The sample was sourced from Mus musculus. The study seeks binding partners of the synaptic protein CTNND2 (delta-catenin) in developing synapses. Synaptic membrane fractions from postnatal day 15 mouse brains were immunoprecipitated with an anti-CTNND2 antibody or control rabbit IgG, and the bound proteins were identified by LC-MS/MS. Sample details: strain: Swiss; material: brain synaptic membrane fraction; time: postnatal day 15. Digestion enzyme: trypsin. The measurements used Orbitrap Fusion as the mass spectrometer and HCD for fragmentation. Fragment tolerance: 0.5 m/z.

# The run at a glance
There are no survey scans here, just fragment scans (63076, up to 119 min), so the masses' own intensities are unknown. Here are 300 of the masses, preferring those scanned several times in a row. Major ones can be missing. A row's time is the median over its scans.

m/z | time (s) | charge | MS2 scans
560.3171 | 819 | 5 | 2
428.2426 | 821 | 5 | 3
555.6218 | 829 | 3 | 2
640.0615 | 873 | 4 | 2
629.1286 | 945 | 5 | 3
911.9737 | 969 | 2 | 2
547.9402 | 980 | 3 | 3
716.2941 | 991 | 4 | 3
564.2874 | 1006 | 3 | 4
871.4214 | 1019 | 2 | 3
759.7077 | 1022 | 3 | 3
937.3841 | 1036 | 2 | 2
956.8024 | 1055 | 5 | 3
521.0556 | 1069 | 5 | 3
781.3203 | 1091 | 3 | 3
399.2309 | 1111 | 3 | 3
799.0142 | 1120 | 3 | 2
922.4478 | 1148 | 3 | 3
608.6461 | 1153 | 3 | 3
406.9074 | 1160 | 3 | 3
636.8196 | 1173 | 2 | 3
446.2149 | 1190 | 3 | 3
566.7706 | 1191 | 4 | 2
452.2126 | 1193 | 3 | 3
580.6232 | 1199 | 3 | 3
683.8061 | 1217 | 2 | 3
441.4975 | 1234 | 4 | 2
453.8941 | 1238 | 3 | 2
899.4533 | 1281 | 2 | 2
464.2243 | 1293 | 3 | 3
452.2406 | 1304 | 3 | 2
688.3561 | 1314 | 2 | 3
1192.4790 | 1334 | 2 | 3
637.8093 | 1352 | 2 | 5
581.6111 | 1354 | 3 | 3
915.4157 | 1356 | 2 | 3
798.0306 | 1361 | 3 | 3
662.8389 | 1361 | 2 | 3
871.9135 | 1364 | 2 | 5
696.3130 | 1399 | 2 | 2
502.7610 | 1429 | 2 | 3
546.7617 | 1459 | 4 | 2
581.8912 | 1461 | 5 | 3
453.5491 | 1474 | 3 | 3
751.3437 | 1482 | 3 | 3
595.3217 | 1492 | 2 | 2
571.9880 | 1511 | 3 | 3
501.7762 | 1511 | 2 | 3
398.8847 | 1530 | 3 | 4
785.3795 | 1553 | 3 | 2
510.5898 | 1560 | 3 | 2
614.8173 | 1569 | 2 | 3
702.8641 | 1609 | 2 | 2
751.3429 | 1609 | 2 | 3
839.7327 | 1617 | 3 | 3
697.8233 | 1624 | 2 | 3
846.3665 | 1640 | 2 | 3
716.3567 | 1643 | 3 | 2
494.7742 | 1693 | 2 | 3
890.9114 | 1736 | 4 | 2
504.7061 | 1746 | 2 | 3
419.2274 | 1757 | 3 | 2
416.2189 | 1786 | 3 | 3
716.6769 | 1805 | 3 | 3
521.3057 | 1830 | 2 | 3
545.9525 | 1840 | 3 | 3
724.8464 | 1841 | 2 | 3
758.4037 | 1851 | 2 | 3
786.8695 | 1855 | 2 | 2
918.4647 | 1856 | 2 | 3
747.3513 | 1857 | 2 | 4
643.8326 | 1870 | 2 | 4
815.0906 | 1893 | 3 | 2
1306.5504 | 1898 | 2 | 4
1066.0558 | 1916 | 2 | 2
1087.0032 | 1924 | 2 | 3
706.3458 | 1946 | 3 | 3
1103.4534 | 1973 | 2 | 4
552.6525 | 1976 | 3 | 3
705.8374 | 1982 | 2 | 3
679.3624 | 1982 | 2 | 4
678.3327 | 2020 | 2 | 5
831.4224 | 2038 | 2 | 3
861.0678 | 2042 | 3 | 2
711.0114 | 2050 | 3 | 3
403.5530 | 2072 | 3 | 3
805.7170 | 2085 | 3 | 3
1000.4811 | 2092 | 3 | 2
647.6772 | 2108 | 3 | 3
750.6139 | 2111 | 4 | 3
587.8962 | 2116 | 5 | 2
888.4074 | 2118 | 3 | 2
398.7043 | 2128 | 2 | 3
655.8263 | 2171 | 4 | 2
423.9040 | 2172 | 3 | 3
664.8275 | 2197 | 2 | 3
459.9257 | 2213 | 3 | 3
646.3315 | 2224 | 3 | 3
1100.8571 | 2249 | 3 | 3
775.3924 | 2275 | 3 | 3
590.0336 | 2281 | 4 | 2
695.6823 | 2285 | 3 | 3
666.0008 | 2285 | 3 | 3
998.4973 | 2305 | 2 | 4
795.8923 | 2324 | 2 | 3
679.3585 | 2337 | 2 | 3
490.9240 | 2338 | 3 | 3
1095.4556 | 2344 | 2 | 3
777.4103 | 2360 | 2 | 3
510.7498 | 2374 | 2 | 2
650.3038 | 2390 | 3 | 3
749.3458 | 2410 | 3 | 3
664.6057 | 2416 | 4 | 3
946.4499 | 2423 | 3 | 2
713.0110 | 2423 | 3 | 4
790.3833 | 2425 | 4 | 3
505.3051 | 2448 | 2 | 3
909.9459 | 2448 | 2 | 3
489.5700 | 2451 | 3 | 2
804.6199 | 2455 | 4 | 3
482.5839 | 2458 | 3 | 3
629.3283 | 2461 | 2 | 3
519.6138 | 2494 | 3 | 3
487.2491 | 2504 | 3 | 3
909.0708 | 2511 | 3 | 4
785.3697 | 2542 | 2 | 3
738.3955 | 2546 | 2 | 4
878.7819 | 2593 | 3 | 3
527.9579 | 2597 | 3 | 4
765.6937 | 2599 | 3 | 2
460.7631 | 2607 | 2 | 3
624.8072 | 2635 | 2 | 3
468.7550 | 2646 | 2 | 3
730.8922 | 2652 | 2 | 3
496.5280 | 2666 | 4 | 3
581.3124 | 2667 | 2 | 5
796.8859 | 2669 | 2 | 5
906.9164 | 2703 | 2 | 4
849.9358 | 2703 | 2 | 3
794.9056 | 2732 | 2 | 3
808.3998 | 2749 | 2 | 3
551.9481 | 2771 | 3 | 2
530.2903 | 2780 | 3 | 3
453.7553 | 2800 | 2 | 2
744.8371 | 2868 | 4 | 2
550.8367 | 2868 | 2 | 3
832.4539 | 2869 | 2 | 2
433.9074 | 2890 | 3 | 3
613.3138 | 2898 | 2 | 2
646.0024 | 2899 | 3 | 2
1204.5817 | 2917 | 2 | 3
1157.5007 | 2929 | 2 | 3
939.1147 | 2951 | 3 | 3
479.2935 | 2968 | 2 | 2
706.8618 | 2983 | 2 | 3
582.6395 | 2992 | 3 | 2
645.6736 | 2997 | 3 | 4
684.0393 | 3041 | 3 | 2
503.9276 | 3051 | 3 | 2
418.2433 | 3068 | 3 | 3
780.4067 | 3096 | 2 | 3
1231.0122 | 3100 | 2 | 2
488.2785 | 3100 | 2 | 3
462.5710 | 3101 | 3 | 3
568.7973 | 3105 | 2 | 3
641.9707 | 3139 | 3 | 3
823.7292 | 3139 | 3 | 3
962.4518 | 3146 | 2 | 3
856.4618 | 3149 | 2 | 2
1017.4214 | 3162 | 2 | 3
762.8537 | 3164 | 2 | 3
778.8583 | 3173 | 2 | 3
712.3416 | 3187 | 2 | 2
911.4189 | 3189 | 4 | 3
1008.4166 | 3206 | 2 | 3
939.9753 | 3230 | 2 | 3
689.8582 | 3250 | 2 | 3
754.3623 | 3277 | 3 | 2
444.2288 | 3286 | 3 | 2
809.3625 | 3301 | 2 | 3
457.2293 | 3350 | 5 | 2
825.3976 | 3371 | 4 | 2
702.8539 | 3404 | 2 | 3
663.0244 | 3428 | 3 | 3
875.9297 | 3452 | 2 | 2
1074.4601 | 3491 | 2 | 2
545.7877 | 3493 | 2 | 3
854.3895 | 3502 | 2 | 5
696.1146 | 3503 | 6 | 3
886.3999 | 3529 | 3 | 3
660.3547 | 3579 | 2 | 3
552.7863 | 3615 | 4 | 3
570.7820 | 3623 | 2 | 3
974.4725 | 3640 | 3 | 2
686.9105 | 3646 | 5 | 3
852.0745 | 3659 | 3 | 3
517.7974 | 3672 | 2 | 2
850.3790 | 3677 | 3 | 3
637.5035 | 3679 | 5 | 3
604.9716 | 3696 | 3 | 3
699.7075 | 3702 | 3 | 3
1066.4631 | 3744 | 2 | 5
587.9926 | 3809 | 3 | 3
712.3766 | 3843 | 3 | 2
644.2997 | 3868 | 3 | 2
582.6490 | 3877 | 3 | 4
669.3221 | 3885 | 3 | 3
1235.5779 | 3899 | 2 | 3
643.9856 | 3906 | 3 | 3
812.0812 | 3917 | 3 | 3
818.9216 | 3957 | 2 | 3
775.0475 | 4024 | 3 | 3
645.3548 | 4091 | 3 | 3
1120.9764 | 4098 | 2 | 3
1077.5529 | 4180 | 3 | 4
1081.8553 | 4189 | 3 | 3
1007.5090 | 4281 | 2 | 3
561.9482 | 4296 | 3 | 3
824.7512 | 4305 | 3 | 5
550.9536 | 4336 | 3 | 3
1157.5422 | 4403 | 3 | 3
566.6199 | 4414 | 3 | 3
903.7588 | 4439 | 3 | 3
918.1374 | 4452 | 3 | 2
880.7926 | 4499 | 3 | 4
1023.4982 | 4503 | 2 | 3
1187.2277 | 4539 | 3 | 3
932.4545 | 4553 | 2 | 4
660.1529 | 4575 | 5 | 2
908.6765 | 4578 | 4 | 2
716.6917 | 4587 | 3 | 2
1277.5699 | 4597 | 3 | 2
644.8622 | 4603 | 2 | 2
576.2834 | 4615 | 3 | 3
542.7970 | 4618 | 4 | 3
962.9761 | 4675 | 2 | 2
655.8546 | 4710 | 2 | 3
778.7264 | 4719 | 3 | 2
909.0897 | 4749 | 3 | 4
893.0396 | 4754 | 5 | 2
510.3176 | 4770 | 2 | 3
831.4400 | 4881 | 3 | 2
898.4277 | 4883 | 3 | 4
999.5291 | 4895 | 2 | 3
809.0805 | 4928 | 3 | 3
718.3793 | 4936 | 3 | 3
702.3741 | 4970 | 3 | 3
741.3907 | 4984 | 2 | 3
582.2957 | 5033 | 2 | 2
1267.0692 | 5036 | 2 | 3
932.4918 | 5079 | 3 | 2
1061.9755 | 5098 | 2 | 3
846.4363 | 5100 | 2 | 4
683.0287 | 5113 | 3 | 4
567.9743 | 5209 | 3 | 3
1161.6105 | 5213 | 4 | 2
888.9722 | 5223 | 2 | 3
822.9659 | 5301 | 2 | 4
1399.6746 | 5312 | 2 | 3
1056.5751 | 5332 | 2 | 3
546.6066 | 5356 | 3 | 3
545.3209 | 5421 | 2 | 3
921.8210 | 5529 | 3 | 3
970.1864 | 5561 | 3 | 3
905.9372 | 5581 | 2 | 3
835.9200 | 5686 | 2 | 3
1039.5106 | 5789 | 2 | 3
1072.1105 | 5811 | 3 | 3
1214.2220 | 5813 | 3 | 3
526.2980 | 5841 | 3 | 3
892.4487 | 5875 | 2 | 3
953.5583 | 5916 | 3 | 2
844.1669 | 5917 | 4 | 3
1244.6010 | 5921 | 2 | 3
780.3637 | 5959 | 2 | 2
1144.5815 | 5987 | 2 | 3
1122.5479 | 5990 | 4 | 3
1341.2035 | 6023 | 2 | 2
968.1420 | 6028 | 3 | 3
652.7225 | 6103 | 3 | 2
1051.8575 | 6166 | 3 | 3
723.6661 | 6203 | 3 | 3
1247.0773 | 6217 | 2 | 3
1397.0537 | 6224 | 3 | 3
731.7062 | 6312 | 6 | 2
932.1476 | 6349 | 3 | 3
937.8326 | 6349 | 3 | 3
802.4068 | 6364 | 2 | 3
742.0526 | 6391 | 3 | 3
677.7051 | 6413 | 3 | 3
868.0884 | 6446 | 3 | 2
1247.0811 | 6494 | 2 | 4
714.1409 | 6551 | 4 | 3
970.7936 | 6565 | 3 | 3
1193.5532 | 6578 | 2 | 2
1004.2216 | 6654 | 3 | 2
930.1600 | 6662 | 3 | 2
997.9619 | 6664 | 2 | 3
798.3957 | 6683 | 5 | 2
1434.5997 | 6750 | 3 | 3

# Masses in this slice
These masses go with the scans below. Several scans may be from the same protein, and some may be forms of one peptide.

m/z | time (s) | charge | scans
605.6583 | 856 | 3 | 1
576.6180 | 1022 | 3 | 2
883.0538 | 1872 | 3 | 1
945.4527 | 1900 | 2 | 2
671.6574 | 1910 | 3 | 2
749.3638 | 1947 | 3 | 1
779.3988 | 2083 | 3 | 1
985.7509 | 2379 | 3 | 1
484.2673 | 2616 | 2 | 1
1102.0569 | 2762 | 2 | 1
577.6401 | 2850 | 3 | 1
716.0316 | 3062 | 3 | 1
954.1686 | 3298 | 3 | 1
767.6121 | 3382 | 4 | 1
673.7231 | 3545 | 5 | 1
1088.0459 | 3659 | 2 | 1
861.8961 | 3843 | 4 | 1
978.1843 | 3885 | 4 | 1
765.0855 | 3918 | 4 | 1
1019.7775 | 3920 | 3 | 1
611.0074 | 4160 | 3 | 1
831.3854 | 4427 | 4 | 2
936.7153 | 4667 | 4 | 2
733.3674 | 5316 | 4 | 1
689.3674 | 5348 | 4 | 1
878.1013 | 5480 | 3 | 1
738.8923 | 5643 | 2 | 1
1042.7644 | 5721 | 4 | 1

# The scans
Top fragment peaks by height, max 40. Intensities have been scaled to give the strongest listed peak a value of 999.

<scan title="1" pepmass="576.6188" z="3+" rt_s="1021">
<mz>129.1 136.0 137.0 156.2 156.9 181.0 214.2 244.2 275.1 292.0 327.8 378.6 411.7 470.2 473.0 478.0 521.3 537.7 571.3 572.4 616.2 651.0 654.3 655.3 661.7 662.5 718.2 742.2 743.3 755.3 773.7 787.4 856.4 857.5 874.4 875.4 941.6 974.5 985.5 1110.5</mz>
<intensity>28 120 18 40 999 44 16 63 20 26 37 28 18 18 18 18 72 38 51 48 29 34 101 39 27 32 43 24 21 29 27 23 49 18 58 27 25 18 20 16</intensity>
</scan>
Rank 1: TRPESICSVTPSGHEK, probability 90%
Identified fragments:
* 470.2 = y4
* 654.3 = y6 +PS
* 327.8 = y6++
* 755.3 = y7 +T
* 941.6 = y9 +SV
* 571.3 = b5
* 787.4 = b7 +IC
* 874.4 = b8 +S
* 537.7 = b10++ +VT
* 129.1 = y1-H2O
* 856.4 = b8-H2O
* 655.3 = y6 M+1
* 875.4 = b8 M+1

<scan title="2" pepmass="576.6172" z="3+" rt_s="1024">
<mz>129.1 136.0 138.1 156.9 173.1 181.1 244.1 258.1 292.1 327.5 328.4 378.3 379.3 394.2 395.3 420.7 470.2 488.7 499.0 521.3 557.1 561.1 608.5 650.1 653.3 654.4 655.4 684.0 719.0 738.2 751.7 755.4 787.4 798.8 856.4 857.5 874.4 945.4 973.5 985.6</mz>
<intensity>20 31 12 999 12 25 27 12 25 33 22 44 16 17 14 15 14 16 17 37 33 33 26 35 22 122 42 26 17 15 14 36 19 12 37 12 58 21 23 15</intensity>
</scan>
Same precursor as scan 1 and at about the same time. The peaks in common include that scan's b8, y6 and y7.
Rank 1: TRPESICSVTPSGHEK, probability 99%
Identified fragments:
* 557.1 = y5
* 654.4 = y6 +P
* 755.4 = y7 +T
* 378.3 = y7++
* 874.4 = b8
* 973.5 = b9 +V
* 129.1 = y1-H2O
* 856.4 = b8-H2O
* 655.4 = y6 M+1
* 857.5 = b8-H2O M+1

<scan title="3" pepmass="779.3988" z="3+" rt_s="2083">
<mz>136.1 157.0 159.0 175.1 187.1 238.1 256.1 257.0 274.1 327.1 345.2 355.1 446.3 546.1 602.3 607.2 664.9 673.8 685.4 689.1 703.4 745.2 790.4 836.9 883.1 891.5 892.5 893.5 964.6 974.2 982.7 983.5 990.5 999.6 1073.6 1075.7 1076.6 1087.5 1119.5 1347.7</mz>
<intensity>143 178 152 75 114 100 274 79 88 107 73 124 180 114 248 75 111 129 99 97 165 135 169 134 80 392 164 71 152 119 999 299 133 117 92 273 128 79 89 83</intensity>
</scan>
Rank 1: VSSVPSRAQSPSYVTSTGVSPSR, probability 99%
Identified fragments:
* 175.1 = y1 +R
* 446.3 = y4 +SPS
* 602.3 = y6 +GV
* 703.4 = y7 +T
* 790.4 = y8 +S
* 891.5 = y9 +T
* 990.5 = y10 +V
* 982.7 = y19++
* 1075.7 = y21++ +SV
* 1119.5 = y22++ +S
* 187.1 = b2 +VS
* 274.1 = b3 +S
* 999.6 = b10
* 673.8 = b13++ +PSY
* 256.1 = b3-H2O
* 664.9 = b13-H2O++
* 159.0 = a2
* 345.2 = a4
* 685.4 = y7-H2O or a7
* 136.1 = imm(Y)
* 892.5 = y9 M+1

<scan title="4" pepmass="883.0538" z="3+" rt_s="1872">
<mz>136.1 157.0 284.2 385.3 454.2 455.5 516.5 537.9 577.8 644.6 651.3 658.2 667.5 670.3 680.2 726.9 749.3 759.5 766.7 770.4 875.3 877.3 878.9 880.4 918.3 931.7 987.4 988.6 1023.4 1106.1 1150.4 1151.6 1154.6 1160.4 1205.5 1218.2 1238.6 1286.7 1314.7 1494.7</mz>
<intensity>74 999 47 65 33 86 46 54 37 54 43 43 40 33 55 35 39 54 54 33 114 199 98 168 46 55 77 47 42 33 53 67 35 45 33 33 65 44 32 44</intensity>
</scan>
Rank 1: SEYDRTQPPMQYYNSQGDTTHK selected as M+1, probability 65% / SEYDRTQPPMQYYN[Deamidated]SQGDTTHK, probability 10% / SEYDRTQPPMQYYNSQ[Deamidated]GDTTHK, probability 5% / SEYDRTQPPMQ[Deamidated]YYNSQGDTTHK, probability 5%
Identified fragments, taking the likeliest candidate:
* 284.2 = y2 +HK
* 385.3 = y3 +T
* 987.4 = y9
* 1150.4 = y10 +Y
* 651.3 = b5
* 880.4 = b7 +TQ
* 537.9 = b9++ +PP
* 1205.5 = b10 +M
* 667.5 = b11++ +Q
* 749.3 = b12++ +Y
* 1023.4 = b17++
* 875.3 = y15-NH3++ or y15-H2O++
* 136.1 = imm(Y)
* 988.6 = y9 M+1

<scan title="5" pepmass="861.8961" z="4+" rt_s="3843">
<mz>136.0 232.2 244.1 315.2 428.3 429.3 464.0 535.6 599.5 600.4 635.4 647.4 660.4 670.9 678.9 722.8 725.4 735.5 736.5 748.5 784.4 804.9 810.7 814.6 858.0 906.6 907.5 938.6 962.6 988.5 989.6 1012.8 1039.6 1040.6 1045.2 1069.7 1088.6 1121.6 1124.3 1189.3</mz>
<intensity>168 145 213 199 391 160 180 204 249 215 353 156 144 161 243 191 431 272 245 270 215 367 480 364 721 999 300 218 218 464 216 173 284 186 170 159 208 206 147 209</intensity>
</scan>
Rank 1: KERPISMINEASNYNMASDYAVHPMS[Phospho]PVGR, probability 85%
Identified fragments:
* 232.2 = y2 +GR
* 428.3 = y4 +PV
* 647.4 = y11++
* 748.5 = y13++ +SD
* 906.6 = y16++ +NMA
* 1045.2 = y18++ +NY
* 1088.6 = y19++ +S
* 1124.3 = y20++ +A
* 1069.7 = b9
* 535.6 = b9++
* 635.4 = b11++ +EA
* 678.9 = b12++ +S
* 725.4 = y7-H3PO4
* 1039.6 = y19-H3PO4++
* 136.0 = imm(Y)

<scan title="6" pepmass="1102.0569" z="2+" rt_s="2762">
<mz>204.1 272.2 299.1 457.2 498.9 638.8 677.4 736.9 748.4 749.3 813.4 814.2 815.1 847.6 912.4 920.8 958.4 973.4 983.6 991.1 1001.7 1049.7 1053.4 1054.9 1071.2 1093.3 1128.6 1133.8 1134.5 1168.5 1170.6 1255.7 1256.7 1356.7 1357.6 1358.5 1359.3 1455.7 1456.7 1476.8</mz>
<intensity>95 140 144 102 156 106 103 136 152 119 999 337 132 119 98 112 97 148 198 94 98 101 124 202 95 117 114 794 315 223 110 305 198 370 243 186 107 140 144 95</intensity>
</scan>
Rank 1: AVQYSGAAVTSGGAAVPSGGAATPR, probability 90%
Identified fragments:
* 272.2 = y2 +PR
* 813.4 = y9
* 912.4 = y10 +V
* 983.6 = y11 +A
* 1168.5 = y14 +GGA
* 1255.7 = y15 +S
* 1356.7 = y16 +T
* 1455.7 = y17 +V
* 299.1 = b3 +AVQ
* 677.4 = b7
* 748.4 = b8 +A
* 1093.3 = parent-H2O++
* 814.2 = y9 M+1
* 1256.7 = y15 M+1
* 1357.6 = y16 M+1
* 1456.7 = y17 M+1

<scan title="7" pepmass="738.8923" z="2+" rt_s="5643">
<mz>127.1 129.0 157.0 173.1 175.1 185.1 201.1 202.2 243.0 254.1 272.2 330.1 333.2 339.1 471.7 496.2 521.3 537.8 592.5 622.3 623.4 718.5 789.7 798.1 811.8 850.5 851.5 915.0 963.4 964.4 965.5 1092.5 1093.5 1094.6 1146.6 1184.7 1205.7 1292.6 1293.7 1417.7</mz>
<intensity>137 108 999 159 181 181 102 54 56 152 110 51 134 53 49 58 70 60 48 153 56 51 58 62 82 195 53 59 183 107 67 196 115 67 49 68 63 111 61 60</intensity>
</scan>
Rank 1: ALSIELLDTGMWK, probability 99%
Identified fragments:
* 333.2 = y2 +WK
* 521.3 = y4 +GM
* 622.3 = y5 +T
* 850.5 = y7 +LD
* 963.4 = y8 +L
* 1092.5 = y9 +E
* 1205.7 = y10 +I
* 1292.6 = y11 +S
* 185.1 = b2 +AL
* 272.2 = b3 +S
* 129.0 = y1-H2O
* 537.8 = y9-H2O++
* 254.1 = b3-H2O
* 496.2 = b5-H2O
* 157.0 = a2
* 623.4 = y5 M+1
* 851.5 = y7 M+1
* 964.4 = y8 M+1
* 1093.5 = y9 M+1
* 1293.7 = y11 M+1

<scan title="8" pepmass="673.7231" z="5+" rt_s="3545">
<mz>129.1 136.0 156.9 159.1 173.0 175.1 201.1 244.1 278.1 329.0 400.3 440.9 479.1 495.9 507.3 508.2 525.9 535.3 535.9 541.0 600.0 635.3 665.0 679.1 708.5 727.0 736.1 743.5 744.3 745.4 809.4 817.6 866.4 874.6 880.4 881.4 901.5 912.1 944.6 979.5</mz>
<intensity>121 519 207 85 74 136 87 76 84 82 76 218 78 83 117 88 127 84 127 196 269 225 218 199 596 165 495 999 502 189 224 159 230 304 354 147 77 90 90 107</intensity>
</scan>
Relative to scan 5, the neutral mass is about 79.98 Da lighter. Recurring here: scan 5's b9++, b11++ and b12++. Moved by the same mass, divided by the ion's charge: scan 5's y13++ to 708.5, y16++ to 866.4.
Rank 1: KERPISMINEASNYNMASDYAVHPMSPVGR, probability 99%
Identified fragments:
* 175.1 = y1 +R
* 743.5 = y7
* 880.4 = y8 +H
* 440.9 = y8++
* 979.5 = y9 +V
* 525.9 = y10++ +A
* 665.0 = y12++ +DY
* 708.5 = y13++ +S
* 809.4 = y15++ +MA
* 866.4 = y16++ +N
* 535.3 = b9++
* 600.0 = b10++ +E
* 635.3 = b11++ +A
* 679.1 = b12++ +S
* 736.1 = b13++ +N
* 817.6 = b14++ +Y
* 874.6 = b15++ +N
* 136.0 = imm(Y)
* 744.3 = y7 M+1
* 881.4 = y8 M+1

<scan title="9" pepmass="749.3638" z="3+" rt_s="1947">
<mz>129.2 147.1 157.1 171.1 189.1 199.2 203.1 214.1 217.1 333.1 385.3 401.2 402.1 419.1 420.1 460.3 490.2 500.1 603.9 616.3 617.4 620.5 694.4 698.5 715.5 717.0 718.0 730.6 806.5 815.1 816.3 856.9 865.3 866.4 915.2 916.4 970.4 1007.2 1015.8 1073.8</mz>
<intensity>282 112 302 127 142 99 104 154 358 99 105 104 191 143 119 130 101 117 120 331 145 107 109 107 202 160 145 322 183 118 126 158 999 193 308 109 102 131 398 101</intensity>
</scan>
Rank 1: TDSDVTQAQQEKAEVPVSADK, probability 90%
Identified fragments:
* 147.1 = y1 +K
* 333.1 = y3 +AD
* 616.3 = y6 +PVS
* 715.5 = y7 +V
* 865.3 = y16++
* 1015.8 = y19++ +SDV
* 217.1 = b2 +TD
* 419.1 = b4 +SD
* 816.3 = b15++
* 129.2 = y1-H2O
* 500.1 = b5-H2O
* 189.1 = a2
* 490.2 = a5
* 617.4 = y6 M+1

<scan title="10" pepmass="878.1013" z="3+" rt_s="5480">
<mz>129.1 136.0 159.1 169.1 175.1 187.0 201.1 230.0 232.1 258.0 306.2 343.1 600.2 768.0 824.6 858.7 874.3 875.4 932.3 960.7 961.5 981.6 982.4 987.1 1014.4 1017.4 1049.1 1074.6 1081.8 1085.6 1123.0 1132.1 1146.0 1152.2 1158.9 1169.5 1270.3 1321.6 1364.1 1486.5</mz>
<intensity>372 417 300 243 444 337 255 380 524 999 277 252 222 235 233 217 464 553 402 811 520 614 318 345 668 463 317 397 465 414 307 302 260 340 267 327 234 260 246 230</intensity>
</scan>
Rank 1: AWLNDIGLSQYSQAFQNHLVDGR, probability 90%
Identified fragments:
* 175.1 = y1 +R
* 232.1 = y2 +G
* 1085.6 = y9
* 768.0 = y13++
* 875.4 = y15++ +SQ
* 932.3 = y16++ +L
* 960.7 = y17++ +G
* 1017.4 = y18++ +I
* 1074.6 = y19++ +D
* 258.0 = b2 +AW
* 600.2 = b5 +LND
* 230.0 = a2
* 343.1 = a3
* 136.0 = imm(Y)
* 159.1 = imm(W)

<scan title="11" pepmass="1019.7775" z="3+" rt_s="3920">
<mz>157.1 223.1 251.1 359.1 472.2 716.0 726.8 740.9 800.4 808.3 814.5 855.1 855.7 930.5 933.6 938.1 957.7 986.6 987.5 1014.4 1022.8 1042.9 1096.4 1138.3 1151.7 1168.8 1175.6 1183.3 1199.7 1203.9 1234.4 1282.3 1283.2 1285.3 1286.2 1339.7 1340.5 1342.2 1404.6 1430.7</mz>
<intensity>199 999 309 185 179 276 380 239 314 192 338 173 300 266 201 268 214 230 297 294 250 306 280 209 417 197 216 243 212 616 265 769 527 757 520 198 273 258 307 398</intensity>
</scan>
Rank 1: SYEDPYCDDRVHFPASTDYSTQYGLK, probability 90%
Identified fragments:
* 1175.6 = y10
* 1430.7 = y13 +PAS
* 716.0 = y13++
* 1042.9 = y18++
* 1282.3 = y22++
* 855.1 = y22+++
* 1339.7 = y23++ +D
* 1404.6 = y24++ +E
* 251.1 = b2 +SY
* 740.9 = b12++
* 814.5 = b13++ +F
* 223.1 = a2

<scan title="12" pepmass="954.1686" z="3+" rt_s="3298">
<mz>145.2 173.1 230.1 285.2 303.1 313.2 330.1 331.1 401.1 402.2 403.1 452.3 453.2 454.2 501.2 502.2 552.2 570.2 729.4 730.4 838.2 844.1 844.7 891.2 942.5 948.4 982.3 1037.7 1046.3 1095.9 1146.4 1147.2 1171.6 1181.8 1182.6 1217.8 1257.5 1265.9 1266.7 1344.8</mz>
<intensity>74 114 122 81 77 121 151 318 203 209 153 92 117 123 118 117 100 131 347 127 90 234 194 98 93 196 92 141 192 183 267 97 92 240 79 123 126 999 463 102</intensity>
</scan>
Rank 1: TAGTPAATVQQLQVHSVQQSVPVTQER, probability 90%
Identified fragments:
* 729.4 = y6
* 1171.6 = y10
* 982.3 = y17++
* 1046.3 = y18++ +Q
* 1095.9 = y19++ +V
* 1146.4 = y20++ +T
* 1181.8 = y21++ +A
* 1265.9 = y23++ +PA
* 1344.8 = y25++ +GT
* 173.1 = b2 +TA
* 230.1 = b3 +G
* 331.1 = b4 +T
* 570.2 = b7 +PAA
* 313.2 = b4-H2O
* 552.2 = b7-H2O
* 145.2 = a2
* 303.1 = a4
* 948.4 = parent-H2O+++
* 730.4 = y6 M+1

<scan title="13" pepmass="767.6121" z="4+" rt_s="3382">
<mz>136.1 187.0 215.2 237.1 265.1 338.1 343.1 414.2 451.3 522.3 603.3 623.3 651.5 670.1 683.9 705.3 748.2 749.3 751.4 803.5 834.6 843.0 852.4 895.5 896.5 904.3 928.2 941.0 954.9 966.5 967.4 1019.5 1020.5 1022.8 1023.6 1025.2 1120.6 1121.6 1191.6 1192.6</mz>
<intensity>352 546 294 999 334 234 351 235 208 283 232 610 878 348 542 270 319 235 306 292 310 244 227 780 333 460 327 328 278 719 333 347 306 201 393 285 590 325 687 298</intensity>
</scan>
Rank 1: TYYS[Phospho]PVYRSPNHGTVELQGSQTALYR, probability 45% / TYYSPVYRS[Phospho]PNHGTVELQGSQTALYR, probability 35%
Identified fragments, taking the likeliest candidate:
* 338.1 = y2 +YR
* 451.3 = y3 +L
* 522.3 = y4 +A
* 623.3 = y5 +T
* 751.4 = y6 +Q
* 895.5 = y8 +GS
* 1023.6 = y9 +Q
* 265.1 = b2 +TY
* 852.4 = b14++
* 966.5 = b16++ +VE
* 1022.8 = b17++ +L
* 803.5 = b14-H3PO4++
* 237.1 = a2
* 136.1 = imm(Y)
* 896.5 = y8 M+1

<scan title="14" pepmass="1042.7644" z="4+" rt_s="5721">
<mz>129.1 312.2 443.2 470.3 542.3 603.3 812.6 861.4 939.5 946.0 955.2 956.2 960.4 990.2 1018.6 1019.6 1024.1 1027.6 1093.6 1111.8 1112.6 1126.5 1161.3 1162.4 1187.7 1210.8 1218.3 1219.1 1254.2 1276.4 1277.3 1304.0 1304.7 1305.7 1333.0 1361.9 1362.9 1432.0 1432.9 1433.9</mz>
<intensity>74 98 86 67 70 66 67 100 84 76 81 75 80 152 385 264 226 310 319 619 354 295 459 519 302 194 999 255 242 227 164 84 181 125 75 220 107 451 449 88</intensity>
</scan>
Rank 1: KSPASTFALSSQVPDVMVVGEPTLMGGEFGDEDERLITR selected as M+2, probability 60%
Identified fragments:
* 1018.6 = y18++
* 1111.8 = y20++ +GE
* 1161.3 = y21++ +V
* 1210.8 = y22++ +V
* 1276.4 = y23++ +M
* 1432.0 = y26++ +PDV
* 955.2 = y26+++
* 1126.5 = y31+++
* 603.3 = b12++
* 1304.7 = b13 +V
* 1187.7 = b12-H2O
* 1305.7 = b13 M+1

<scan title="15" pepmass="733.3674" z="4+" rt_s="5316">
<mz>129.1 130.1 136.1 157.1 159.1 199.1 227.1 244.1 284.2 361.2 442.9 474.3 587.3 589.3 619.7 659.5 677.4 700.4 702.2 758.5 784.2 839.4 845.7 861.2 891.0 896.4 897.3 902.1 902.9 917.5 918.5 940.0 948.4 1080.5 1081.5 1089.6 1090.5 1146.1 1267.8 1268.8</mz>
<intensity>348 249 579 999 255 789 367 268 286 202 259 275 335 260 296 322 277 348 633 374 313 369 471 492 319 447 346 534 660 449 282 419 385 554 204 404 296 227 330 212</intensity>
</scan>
Rank 1: LLGLNELDDLLGKESPSKDSEPSCWGK, probability 90%
Identified fragments:
* 677.4 = y6
* 861.2 = y16++
* 1089.6 = y20++
* 1146.1 = y21++ +L
* 1267.8 = y23++ +NE
* 902.1 = y25+++ +GL
* 940.0 = y26+++ +L
* 227.1 = b2 +LL
* 284.2 = b3 +G
* 129.1 = y1-H2O
* 199.1 = a2
* 845.7 = y23+++ or b16-H2O++
* 159.1 = imm(W)

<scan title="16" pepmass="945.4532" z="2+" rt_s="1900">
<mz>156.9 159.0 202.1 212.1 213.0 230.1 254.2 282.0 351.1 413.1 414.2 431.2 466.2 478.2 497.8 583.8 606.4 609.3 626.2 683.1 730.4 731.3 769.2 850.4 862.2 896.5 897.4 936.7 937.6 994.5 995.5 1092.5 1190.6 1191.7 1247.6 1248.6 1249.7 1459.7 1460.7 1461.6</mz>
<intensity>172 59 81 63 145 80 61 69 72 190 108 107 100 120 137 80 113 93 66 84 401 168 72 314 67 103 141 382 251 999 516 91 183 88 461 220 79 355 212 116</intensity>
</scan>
Rank 1: QTSNPN[Deamidated]GPVPQYQTTTR, probability 98%
Identified fragments:
* 478.2 = y4
* 606.4 = y5 +Q
* 897.4 = y7 +QY
* 994.5 = y8 +P
* 497.8 = y8++
* 1190.6 = y10 +PV
* 1247.6 = y11 +G
* 1459.7 = y13 +PN[Deamidated]
* 730.4 = y13++
* 230.1 = b2 +QT
* 431.2 = b4 +SN
* 896.5 = b9
* 212.1 = b2-H2O
* 213.0 = b2-NH3
* 413.1 = b4-H2O
* 626.2 = b6-NH3
* 683.1 = b7-NH3
* 202.1 = a2
* 936.7 = parent-H2O++
* 995.5 = y8 M+1
* 1191.7 = y10 M+1
* 1248.6 = y11 M+1
* 1460.7 = y13 M+1

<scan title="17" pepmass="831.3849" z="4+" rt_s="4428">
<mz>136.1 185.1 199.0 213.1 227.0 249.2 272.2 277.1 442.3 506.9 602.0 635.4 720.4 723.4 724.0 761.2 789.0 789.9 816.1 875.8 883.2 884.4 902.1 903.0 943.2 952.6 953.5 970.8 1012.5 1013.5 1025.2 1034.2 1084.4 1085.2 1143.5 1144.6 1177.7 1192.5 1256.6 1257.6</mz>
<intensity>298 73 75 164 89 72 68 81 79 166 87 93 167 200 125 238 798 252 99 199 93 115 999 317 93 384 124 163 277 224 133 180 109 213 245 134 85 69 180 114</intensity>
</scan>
Rank 1: RSESIFYEMLYTPEPNGMASEEVTEKER, probability 90%
Identified fragments:
* 1177.7 = y10
* 789.0 = y14++
* 902.1 = y16++ +PE
* 602.0 = y16+++
* 952.6 = y17++ +T
* 635.4 = y17+++
* 1034.2 = y18++ +Y
* 720.4 = b6
* 1012.5 = b8 +YE
* 506.9 = b8++
* 1143.5 = b9 +M
* 1256.6 = b10 +L
* 272.2 = y4-H2O++
* 1025.2 = y18-H2O++
* 227.0 = b2-NH3
* 136.1 = imm(Y)
* 1013.5 = b8 M+1
* 1144.6 = b9 M+1
* 1257.6 = b10 M+1

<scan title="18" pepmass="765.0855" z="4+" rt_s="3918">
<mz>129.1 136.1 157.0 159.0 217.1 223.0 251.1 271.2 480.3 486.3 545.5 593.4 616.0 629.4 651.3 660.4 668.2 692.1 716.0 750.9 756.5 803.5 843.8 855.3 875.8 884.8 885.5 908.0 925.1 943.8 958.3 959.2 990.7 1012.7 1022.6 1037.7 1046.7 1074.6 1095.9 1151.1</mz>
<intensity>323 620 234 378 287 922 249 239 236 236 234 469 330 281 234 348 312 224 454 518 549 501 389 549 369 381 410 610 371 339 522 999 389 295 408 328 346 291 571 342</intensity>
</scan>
The same neutral mass as scan 11, in a different charge state and at about the same time. The peaks in common include that scan's b2, y13++ and y22+++.
Rank 1: SYEDPYCDDRVHFPASTDYSTQYGLK, probability 90%
Identified fragments:
* 480.3 = y4
* 1074.6 = y9
* 716.0 = y13++
* 855.3 = y22+++
* 251.1 = b2 +SY
* 129.1 = y1-H2O
* 223.0 = a2
* 136.1 = imm(Y)

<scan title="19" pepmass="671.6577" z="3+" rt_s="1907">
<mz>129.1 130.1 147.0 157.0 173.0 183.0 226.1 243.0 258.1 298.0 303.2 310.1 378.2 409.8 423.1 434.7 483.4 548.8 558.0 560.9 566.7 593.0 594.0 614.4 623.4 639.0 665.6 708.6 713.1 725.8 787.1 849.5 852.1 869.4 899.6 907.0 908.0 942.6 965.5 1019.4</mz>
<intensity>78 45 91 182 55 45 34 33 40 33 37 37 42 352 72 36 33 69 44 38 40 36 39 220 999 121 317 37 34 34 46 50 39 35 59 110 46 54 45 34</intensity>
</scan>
Rank 1: EADEQRQKEAYLEFEK, probability 99%
Identified fragments:
* 147.0 = y1 +K
* 899.6 = y7
* 849.5 = y13++
* 907.0 = y14++ +D
* 942.6 = y15++ +A
* 558.0 = b9++
* 869.4 = b14++
* 623.4 = b15+++ +E
* 129.1 = y1-H2O
* 258.1 = y2-H2O
* 183.0 = b2-H2O
* 173.0 = a2

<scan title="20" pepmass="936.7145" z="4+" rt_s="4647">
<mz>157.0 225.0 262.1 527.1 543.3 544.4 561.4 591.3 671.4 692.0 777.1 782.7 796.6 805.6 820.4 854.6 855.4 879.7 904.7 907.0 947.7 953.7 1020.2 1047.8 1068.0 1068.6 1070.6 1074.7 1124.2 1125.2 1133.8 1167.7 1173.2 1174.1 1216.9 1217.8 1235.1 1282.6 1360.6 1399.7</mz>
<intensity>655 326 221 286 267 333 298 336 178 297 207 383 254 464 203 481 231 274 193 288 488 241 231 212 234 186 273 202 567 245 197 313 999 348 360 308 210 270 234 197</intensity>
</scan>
Rank 1: SHPSLSTTNQQMSPIIQSVGSTSSS[Phospho]PALLGIREPR, probability 35% / SHPSLSTTNQQMSPIIQSVGS[Phospho]TSSSPALLGIREPR, probability 20% / SHPSLSTTNQQMSPIIQSVGST[Phospho]SSSPALLGIREPR, probability 15% / SHPSLSTTNQQMSPIIQSVGSTSS[Phospho]SPALLGIREPR, probability 10%
Identified fragments, taking the likeliest candidate:
* 953.7 = y8
* 561.4 = y10++ +PA
* 854.6 = y16++
* 947.7 = y18++ +SV
* 1068.0 = y20++ +IQ
* 1173.2 = y22++ +PI
* 1216.9 = y23++ +S
* 1282.6 = y24++ +M
* 225.0 = b2 +SH
* 262.1 = b5++ +PSL
* 527.1 = b10++
* 1399.7 = b13 +QMS
* 1047.8 = b20++
* 1360.6 = b26++
* 157.0 = y1-H2O
* 1167.7 = y23-H3PO4++
* 591.3 = b11++ or b6-H2O
* 782.7 = y22+++ or y14++
* 805.6 = b15++ or y16-H3PO4++
* 1124.2 = y22-H3PO4++ or y21++

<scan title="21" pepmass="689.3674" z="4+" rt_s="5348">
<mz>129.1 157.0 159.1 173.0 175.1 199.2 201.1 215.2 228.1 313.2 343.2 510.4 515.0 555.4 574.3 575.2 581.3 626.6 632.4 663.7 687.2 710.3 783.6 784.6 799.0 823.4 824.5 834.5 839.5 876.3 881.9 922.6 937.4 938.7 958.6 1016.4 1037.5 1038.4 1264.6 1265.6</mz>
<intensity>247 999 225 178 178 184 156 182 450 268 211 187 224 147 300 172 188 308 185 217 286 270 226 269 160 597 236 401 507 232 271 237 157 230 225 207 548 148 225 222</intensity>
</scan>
Rank 1: LLDRQAAAFTTSVQHVEAELSAQIR, probability 90%
Identified fragments:
* 175.1 = y1 +R
* 574.3 = y5
* 1016.4 = y9
* 834.5 = y15++
* 1264.6 = y23++
* 839.5 = b8
* 823.4 = b23+++
* 157.0 = y1-H2O
* 199.2 = a2
* 626.6 = b5 or y11++
* 958.6 = y17++ or a9

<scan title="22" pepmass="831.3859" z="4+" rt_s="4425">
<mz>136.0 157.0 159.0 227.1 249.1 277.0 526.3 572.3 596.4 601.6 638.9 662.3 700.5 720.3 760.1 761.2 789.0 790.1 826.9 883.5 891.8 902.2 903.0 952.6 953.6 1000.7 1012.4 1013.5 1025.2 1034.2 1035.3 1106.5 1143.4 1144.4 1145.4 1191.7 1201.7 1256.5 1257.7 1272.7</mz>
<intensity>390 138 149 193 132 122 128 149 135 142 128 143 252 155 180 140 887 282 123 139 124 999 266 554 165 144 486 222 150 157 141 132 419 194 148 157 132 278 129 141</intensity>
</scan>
The same precursor as scan 17 and at about the same time. Recurring here: that scan's b8, b9, b10, y14++, y16++, y16+++, y17++ and y18++.
Rank 1: RSESIFYEMLYTPEPNGMASEEVTEKER, probability 90%
Identified fragments:
* 662.3 = y5
* 1106.5 = y9
* 789.0 = y14++
* 526.3 = y14+++
* 902.2 = y16++ +PE
* 601.6 = y16+++
* 952.6 = y17++ +T
* 1034.2 = y18++ +Y
* 720.3 = b6
* 883.5 = b7 +Y
* 1012.4 = b8 +E
* 1143.4 = b9 +M
* 572.3 = b9++
* 1256.5 = b10 +L
* 227.1 = b2-NH3
* 1272.7 = b22-H2O++
* 826.9 = parent-H2O++++
* 136.0 = imm(Y)
* 1013.5 = b8 M+1
* 1144.4 = b9 M+1
* 1257.7 = b10 M+1

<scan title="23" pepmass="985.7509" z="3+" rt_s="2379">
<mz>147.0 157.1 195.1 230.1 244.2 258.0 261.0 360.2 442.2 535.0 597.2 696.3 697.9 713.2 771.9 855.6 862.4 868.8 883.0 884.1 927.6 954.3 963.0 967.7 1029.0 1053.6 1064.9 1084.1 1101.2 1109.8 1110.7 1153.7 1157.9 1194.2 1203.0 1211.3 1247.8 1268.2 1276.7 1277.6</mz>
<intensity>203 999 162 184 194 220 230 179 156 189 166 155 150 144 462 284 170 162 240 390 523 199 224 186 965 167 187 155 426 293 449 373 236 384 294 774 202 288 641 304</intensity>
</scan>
Rank 1: SSTQMNSYSDSGYQEAGSFHN[Deamidated]SQTVNK, probability 35% / SSTQMNSYSDSGYQ[Deamidated]EAGSFHNSQTVNK, probability 20% / SSTQMNSYSDSGYQEAGSFHNSQ[Deamidated]TVNK, probability 15% / SSTQMN[Deamidated]SYSDSGYQEAGSFHNSQTVNK, probability 10%
Identified fragments, taking the likeliest candidate:
* 147.0 = y1 +K
* 261.0 = y2 +N
* 360.2 = y3 +V
* 884.1 = y16++
* 1029.0 = y19++ +SDS
* 1110.7 = y20++ +Y
* 1153.7 = y21++ +S
* 1211.3 = y22++ +N
* 1276.7 = y23++ +M
* 535.0 = b5
* 1101.2 = b10
* 868.8 = b16++
* 1247.8 = b23++
* 244.2 = y2-NH3
* 157.1 = b2-H2O
* 258.0 = b3-H2O
* 927.6 = y17++ or y25+++

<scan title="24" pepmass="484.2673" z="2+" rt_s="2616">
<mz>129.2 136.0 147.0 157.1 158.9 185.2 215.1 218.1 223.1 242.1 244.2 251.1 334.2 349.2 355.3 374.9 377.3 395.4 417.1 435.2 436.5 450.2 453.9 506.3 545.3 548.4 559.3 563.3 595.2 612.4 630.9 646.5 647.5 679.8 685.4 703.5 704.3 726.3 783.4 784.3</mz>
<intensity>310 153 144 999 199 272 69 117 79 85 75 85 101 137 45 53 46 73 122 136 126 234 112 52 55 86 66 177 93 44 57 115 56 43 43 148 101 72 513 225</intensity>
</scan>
Rank 1: ALGYITMAK, probability 99%
Identified fragments:
* 147.0 = y1 +K
* 218.1 = y2 +A
* 349.2 = y3 +M
* 450.2 = y4 +T
* 563.3 = y5 +I
* 726.3 = y6 +Y
* 783.4 = y7 +G
* 185.2 = b2 +AL
* 242.1 = b3 +G
* 129.2 = y1-H2O
* 545.3 = y5-H2O
* 157.1 = a2
* 377.3 = a4
* 136.0 = imm(Y)
* 784.3 = y7 M+1

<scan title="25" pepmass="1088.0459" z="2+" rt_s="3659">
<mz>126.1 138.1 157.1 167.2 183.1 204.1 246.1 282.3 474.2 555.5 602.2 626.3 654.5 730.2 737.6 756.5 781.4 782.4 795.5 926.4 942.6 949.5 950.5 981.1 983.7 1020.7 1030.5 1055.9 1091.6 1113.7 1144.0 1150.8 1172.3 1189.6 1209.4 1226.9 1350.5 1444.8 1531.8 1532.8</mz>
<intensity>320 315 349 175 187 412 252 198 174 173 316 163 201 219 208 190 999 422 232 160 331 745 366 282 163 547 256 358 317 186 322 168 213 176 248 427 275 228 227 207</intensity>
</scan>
Rank 1: GSFPLAASGPAQAAPAPPPEDAR, probability 90%
Identified fragments:
* 246.1 = y2 +AR
* 781.4 = y7
* 949.5 = y9 +PA
* 1020.7 = y10 +A
* 1091.6 = y11 +A
* 1444.8 = y15
* 1531.8 = y16 +S
* 942.6 = y20++
* 157.1 = y1-H2O
* 626.3 = b7-H2O
* 474.2 = a5
* 782.4 = y7 M+1
* 950.5 = y9 M+1
* 1532.8 = y16 M+1

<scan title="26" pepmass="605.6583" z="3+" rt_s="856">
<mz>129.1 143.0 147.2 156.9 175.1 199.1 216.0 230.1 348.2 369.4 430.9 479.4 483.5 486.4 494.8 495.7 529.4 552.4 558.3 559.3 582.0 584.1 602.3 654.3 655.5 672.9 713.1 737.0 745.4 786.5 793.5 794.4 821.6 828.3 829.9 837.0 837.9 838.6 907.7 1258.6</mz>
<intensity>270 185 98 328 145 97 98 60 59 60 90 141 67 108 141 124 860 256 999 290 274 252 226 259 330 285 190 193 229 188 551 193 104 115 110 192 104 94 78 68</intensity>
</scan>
Rank 1: AASPYSQRPASPTAVRR, probability 99%
Identified fragments:
* 175.1 = y1 +R
* 216.0 = y3++ +VR
* 602.3 = y5 +TA
* 786.5 = y7 +SP
* 745.4 = y13++
* 793.5 = y14++ +P
* 529.4 = y14+++
* 837.0 = y15++ +S
* 558.3 = y15+++
* 582.0 = y16+++ +A
* 143.0 = b2 +AA
* 230.1 = b3 +S
* 156.9 = y1-H2O
* 483.5 = y4-H2O

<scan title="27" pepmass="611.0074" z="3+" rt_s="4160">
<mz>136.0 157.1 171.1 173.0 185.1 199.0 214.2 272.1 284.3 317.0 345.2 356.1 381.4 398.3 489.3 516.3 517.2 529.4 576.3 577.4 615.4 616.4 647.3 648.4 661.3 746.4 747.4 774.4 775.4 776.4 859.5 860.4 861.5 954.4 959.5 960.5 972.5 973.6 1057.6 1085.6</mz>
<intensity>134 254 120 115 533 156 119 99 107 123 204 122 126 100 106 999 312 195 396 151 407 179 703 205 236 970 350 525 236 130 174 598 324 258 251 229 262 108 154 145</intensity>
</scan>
Rank 1: LRDEFIPTIVASSNLR, probability 99%
Identified fragments:
* 489.3 = y4
* 576.3 = y5 +S
* 647.3 = y6 +A
* 746.4 = y7 +V
* 1057.6 = y10 +PTI
* 529.4 = y10++
* 661.3 = b5
* 774.4 = b6 +I
* 972.5 = b8 +PT
* 1085.6 = b9 +I
* 157.1 = y1-H2O
* 859.5 = y8 or y15++
* 577.4 = y5 M+1
* 648.4 = y6 M+1
* 747.4 = y7 M+1
* 775.4 = b6 M+1
* 973.6 = b8 M+1

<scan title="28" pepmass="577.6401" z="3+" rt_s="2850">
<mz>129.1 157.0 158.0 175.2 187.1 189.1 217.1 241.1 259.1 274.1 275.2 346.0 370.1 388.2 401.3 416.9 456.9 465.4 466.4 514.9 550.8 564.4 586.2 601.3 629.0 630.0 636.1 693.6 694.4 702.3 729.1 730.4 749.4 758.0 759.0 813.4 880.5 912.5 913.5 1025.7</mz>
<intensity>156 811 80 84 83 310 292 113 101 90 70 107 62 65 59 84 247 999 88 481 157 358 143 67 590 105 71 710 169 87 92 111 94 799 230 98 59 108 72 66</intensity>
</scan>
Rank 1: SEEEEVVPPRPPLPR, probability 99%
Identified fragments:
* 175.2 = y1 +R
* 416.9 = y7++
* 465.4 = y8++ +P
* 514.9 = y9++ +V
* 564.4 = y10++ +V
* 629.0 = y11++ +E
* 693.6 = y12++ +E
* 758.0 = y13++ +E
* 217.1 = b2 +SE
* 346.0 = b3 +E
* 730.4 = b13++
* 157.0 = y1-H2O
* 912.5 = y8-NH3
* 813.4 = y14-H2O++
* 586.2 = b5-H2O
* 189.1 = a2
* 913.5 = y8-NH3 M+1

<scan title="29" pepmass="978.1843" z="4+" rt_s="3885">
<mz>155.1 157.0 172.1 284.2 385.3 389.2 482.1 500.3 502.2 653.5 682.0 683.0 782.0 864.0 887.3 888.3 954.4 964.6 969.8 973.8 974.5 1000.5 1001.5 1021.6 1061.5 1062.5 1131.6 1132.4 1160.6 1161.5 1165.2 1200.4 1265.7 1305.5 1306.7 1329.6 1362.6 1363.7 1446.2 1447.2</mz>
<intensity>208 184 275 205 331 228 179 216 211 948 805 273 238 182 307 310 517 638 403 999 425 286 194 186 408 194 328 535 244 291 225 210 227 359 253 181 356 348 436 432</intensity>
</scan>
Rank 1: QATESPAYGIPLKDGSEQTDEEAEGPFSDDEMVTHK selected as M+1, probability 55% / QATESPAYGIPLKDGSEQ[Deamidated]TDEEAEGPFSDDEMVTHK, probability 25%
Identified fragments, taking the likeliest candidate:
* 284.2 = y2 +HK
* 385.3 = y3 +T
* 974.5 = y8
* 1061.5 = y9 +S
* 1305.5 = y11 +PF
* 653.5 = y11++
* 1362.6 = y12 +G
* 682.0 = y12++
* 782.0 = y14++ +AE
* 1446.2 = y26++
* 964.6 = y26+++
* 1131.6 = y31+++
* 1160.6 = y32+++ +S
* 500.3 = b5-NH3
* 1000.5 = b10-H2O
* 864.0 = b17-H2O++
* 1165.2 = b22-H2O++
* 172.1 = a2
* 973.8 = parent-H2O++++
* 1062.5 = y9 M+1
* 1306.7 = y11 M+1
* 1363.7 = y12 M+1

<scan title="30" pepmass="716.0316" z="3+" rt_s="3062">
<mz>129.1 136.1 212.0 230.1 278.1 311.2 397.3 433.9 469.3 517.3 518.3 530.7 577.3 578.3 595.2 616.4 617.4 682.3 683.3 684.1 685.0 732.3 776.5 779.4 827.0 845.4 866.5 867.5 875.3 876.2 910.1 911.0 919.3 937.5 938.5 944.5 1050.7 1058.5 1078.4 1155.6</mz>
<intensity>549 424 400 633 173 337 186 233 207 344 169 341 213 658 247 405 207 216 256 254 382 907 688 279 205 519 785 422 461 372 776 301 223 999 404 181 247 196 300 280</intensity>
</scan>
Rank 1: TKS[Phospho]PTPESSTIASYVTLRK, probability 98%
Identified fragments:
* 517.3 = y4
* 616.4 = y5 +V
* 779.4 = y6 +Y
* 866.5 = y7 +S
* 433.9 = y7++
* 937.5 = y8 +A
* 469.3 = y8++
* 1050.7 = y9 +I
* 776.5 = y14++
* 827.0 = y15++ +T
* 875.3 = y16++ +P
* 230.1 = b2 +TK
* 397.3 = b3 +S[Phospho]
* 595.2 = b5 +PT
* 129.1 = y1-H2O
* 910.1 = y17-H3PO4++
* 577.3 = b5-H2O
* 1078.4 = b10-H2O
* 683.3 = parent-H3PO4+++
* 136.1 = imm(Y)
* 617.4 = y5 M+1
* 867.5 = y7 M+1
* 938.5 = y8 M+1

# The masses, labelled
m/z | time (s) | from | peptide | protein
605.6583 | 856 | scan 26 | AASPYSQRPASPTAVRR | Pkp4
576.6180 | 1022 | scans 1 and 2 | TRPESICSVTPSGHEK | a variant or close relative of Plekha5
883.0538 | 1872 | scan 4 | SEYDRTQPPMQYYNSQGDTTHK selected as M+1 (modification uncertain) | Pkp4
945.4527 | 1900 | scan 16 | QTSNPN[Deamidated]GPVPQYQTTTR | Pkp4
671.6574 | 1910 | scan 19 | EADEQRQKEAYLEFEK | Psd (or a close relative)
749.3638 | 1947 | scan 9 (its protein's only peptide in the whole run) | TDSDVTQAQQEKAEVPVSADK | Angel2 (rests on one peptide)
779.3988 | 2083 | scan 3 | VSSVPSRAQSPSYVTSTGVSPSR | Pkp4
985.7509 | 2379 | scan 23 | SSTQMNSYSDSGYQEAGSFHN[Deamidated]SQTVNK (only a guess) | Pkp4, if the peptide is right
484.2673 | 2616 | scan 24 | ALGYITMAK | Nwd2
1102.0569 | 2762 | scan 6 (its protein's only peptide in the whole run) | AVQYSGAAVTSGGAAVPSGGAATPR | Armcx2 (rests on one peptide)
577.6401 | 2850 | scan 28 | SEEEEVVPPRPPLPR | Plekha5
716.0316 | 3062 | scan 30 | TKS[Phospho]PTPESSTIASYVTLRK | Plekha5
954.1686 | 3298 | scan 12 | TAGTPAATVQQLQVHSVQQSVPVTQER | Rfx1
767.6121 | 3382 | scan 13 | TYYS[Phospho]PVYRSPNHGTVELQGSQTALYR (only a guess) | Pkp4, if the peptide is right
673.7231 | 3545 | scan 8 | KERPISMINEASNYNMASDYAVHPMSPVGR | Plekha5
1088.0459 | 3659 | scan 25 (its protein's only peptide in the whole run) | GSFPLAASGPAQAAPAPPPEDAR | Plpp6 (rests on one peptide)
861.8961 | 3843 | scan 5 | KERPISMINEASNYNMASDYAVHPMS[Phospho]PVGR | Plekha5
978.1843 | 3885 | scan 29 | QATESPAYGIPLKDGSEQTDEEAEGPFSDDEMVTHK selected as M+1 (uncertain) | Reep3, if the peptide is right
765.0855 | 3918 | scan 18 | SYEDPYCDDRVHFPASTDYSTQYGLK | Pkp4
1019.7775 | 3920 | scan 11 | SYEDPYCDDRVHFPASTDYSTQYGLK | Pkp4
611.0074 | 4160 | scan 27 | LRDEFIPTIVASSNLR | Nwd2
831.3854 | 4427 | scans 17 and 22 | RSESIFYEMLYTPEPNGMASEEVTEKER | a variant or close relative of Plekha5
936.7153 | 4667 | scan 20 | SHPSLSTTNQQMSPIIQSVGSTSSS[Phospho]PALLGIREPR (only a guess) | Pkp4, if the peptide is right
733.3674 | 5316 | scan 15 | LLGLNELDDLLGKESPSKDSEPSCWGK | Pkp4
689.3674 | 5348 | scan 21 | LLDRQAAAFTTSVQHVEAELSAQIR | Med11
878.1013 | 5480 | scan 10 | AWLNDIGLSQYSQAFQNHLVDGR | Kazn
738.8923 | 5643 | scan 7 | ALSIELLDTGMWK | Nwd2
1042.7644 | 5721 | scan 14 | KSPASTFALSSQVPDVMVVGEPTLMGGEFGDEDERLITR selected as M+2 (uncertain) | Ldb1, if the peptide is right

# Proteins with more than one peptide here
- Scans 1, 2, 5, 8, 17, 22, 28 and 30: 5 peptides of Pleckstrin homology domain containing, family A member 5 (Plekha5, E9Q6H8) or of its close relatives.
- Scans 3, 4, 11, 15, 16, 18 and 26: 6 peptides of Plakophilin-4 (Pkp4, Q68FH0). These scans cover residues 211-233, 270-286, 294-310, 761-787, 1059-1080 and 1136-1161 of its 1190 residues. Scans 13, 20 and 23 may belong here too.
- Scans 7, 24 and 27: 3 peptides of NACHT and WD repeat domain-containing protein 2 (Nwd2, Q6P5U7). These scans cover residues 301-316, 661-669 and 1209-1221 of its 1742 residues.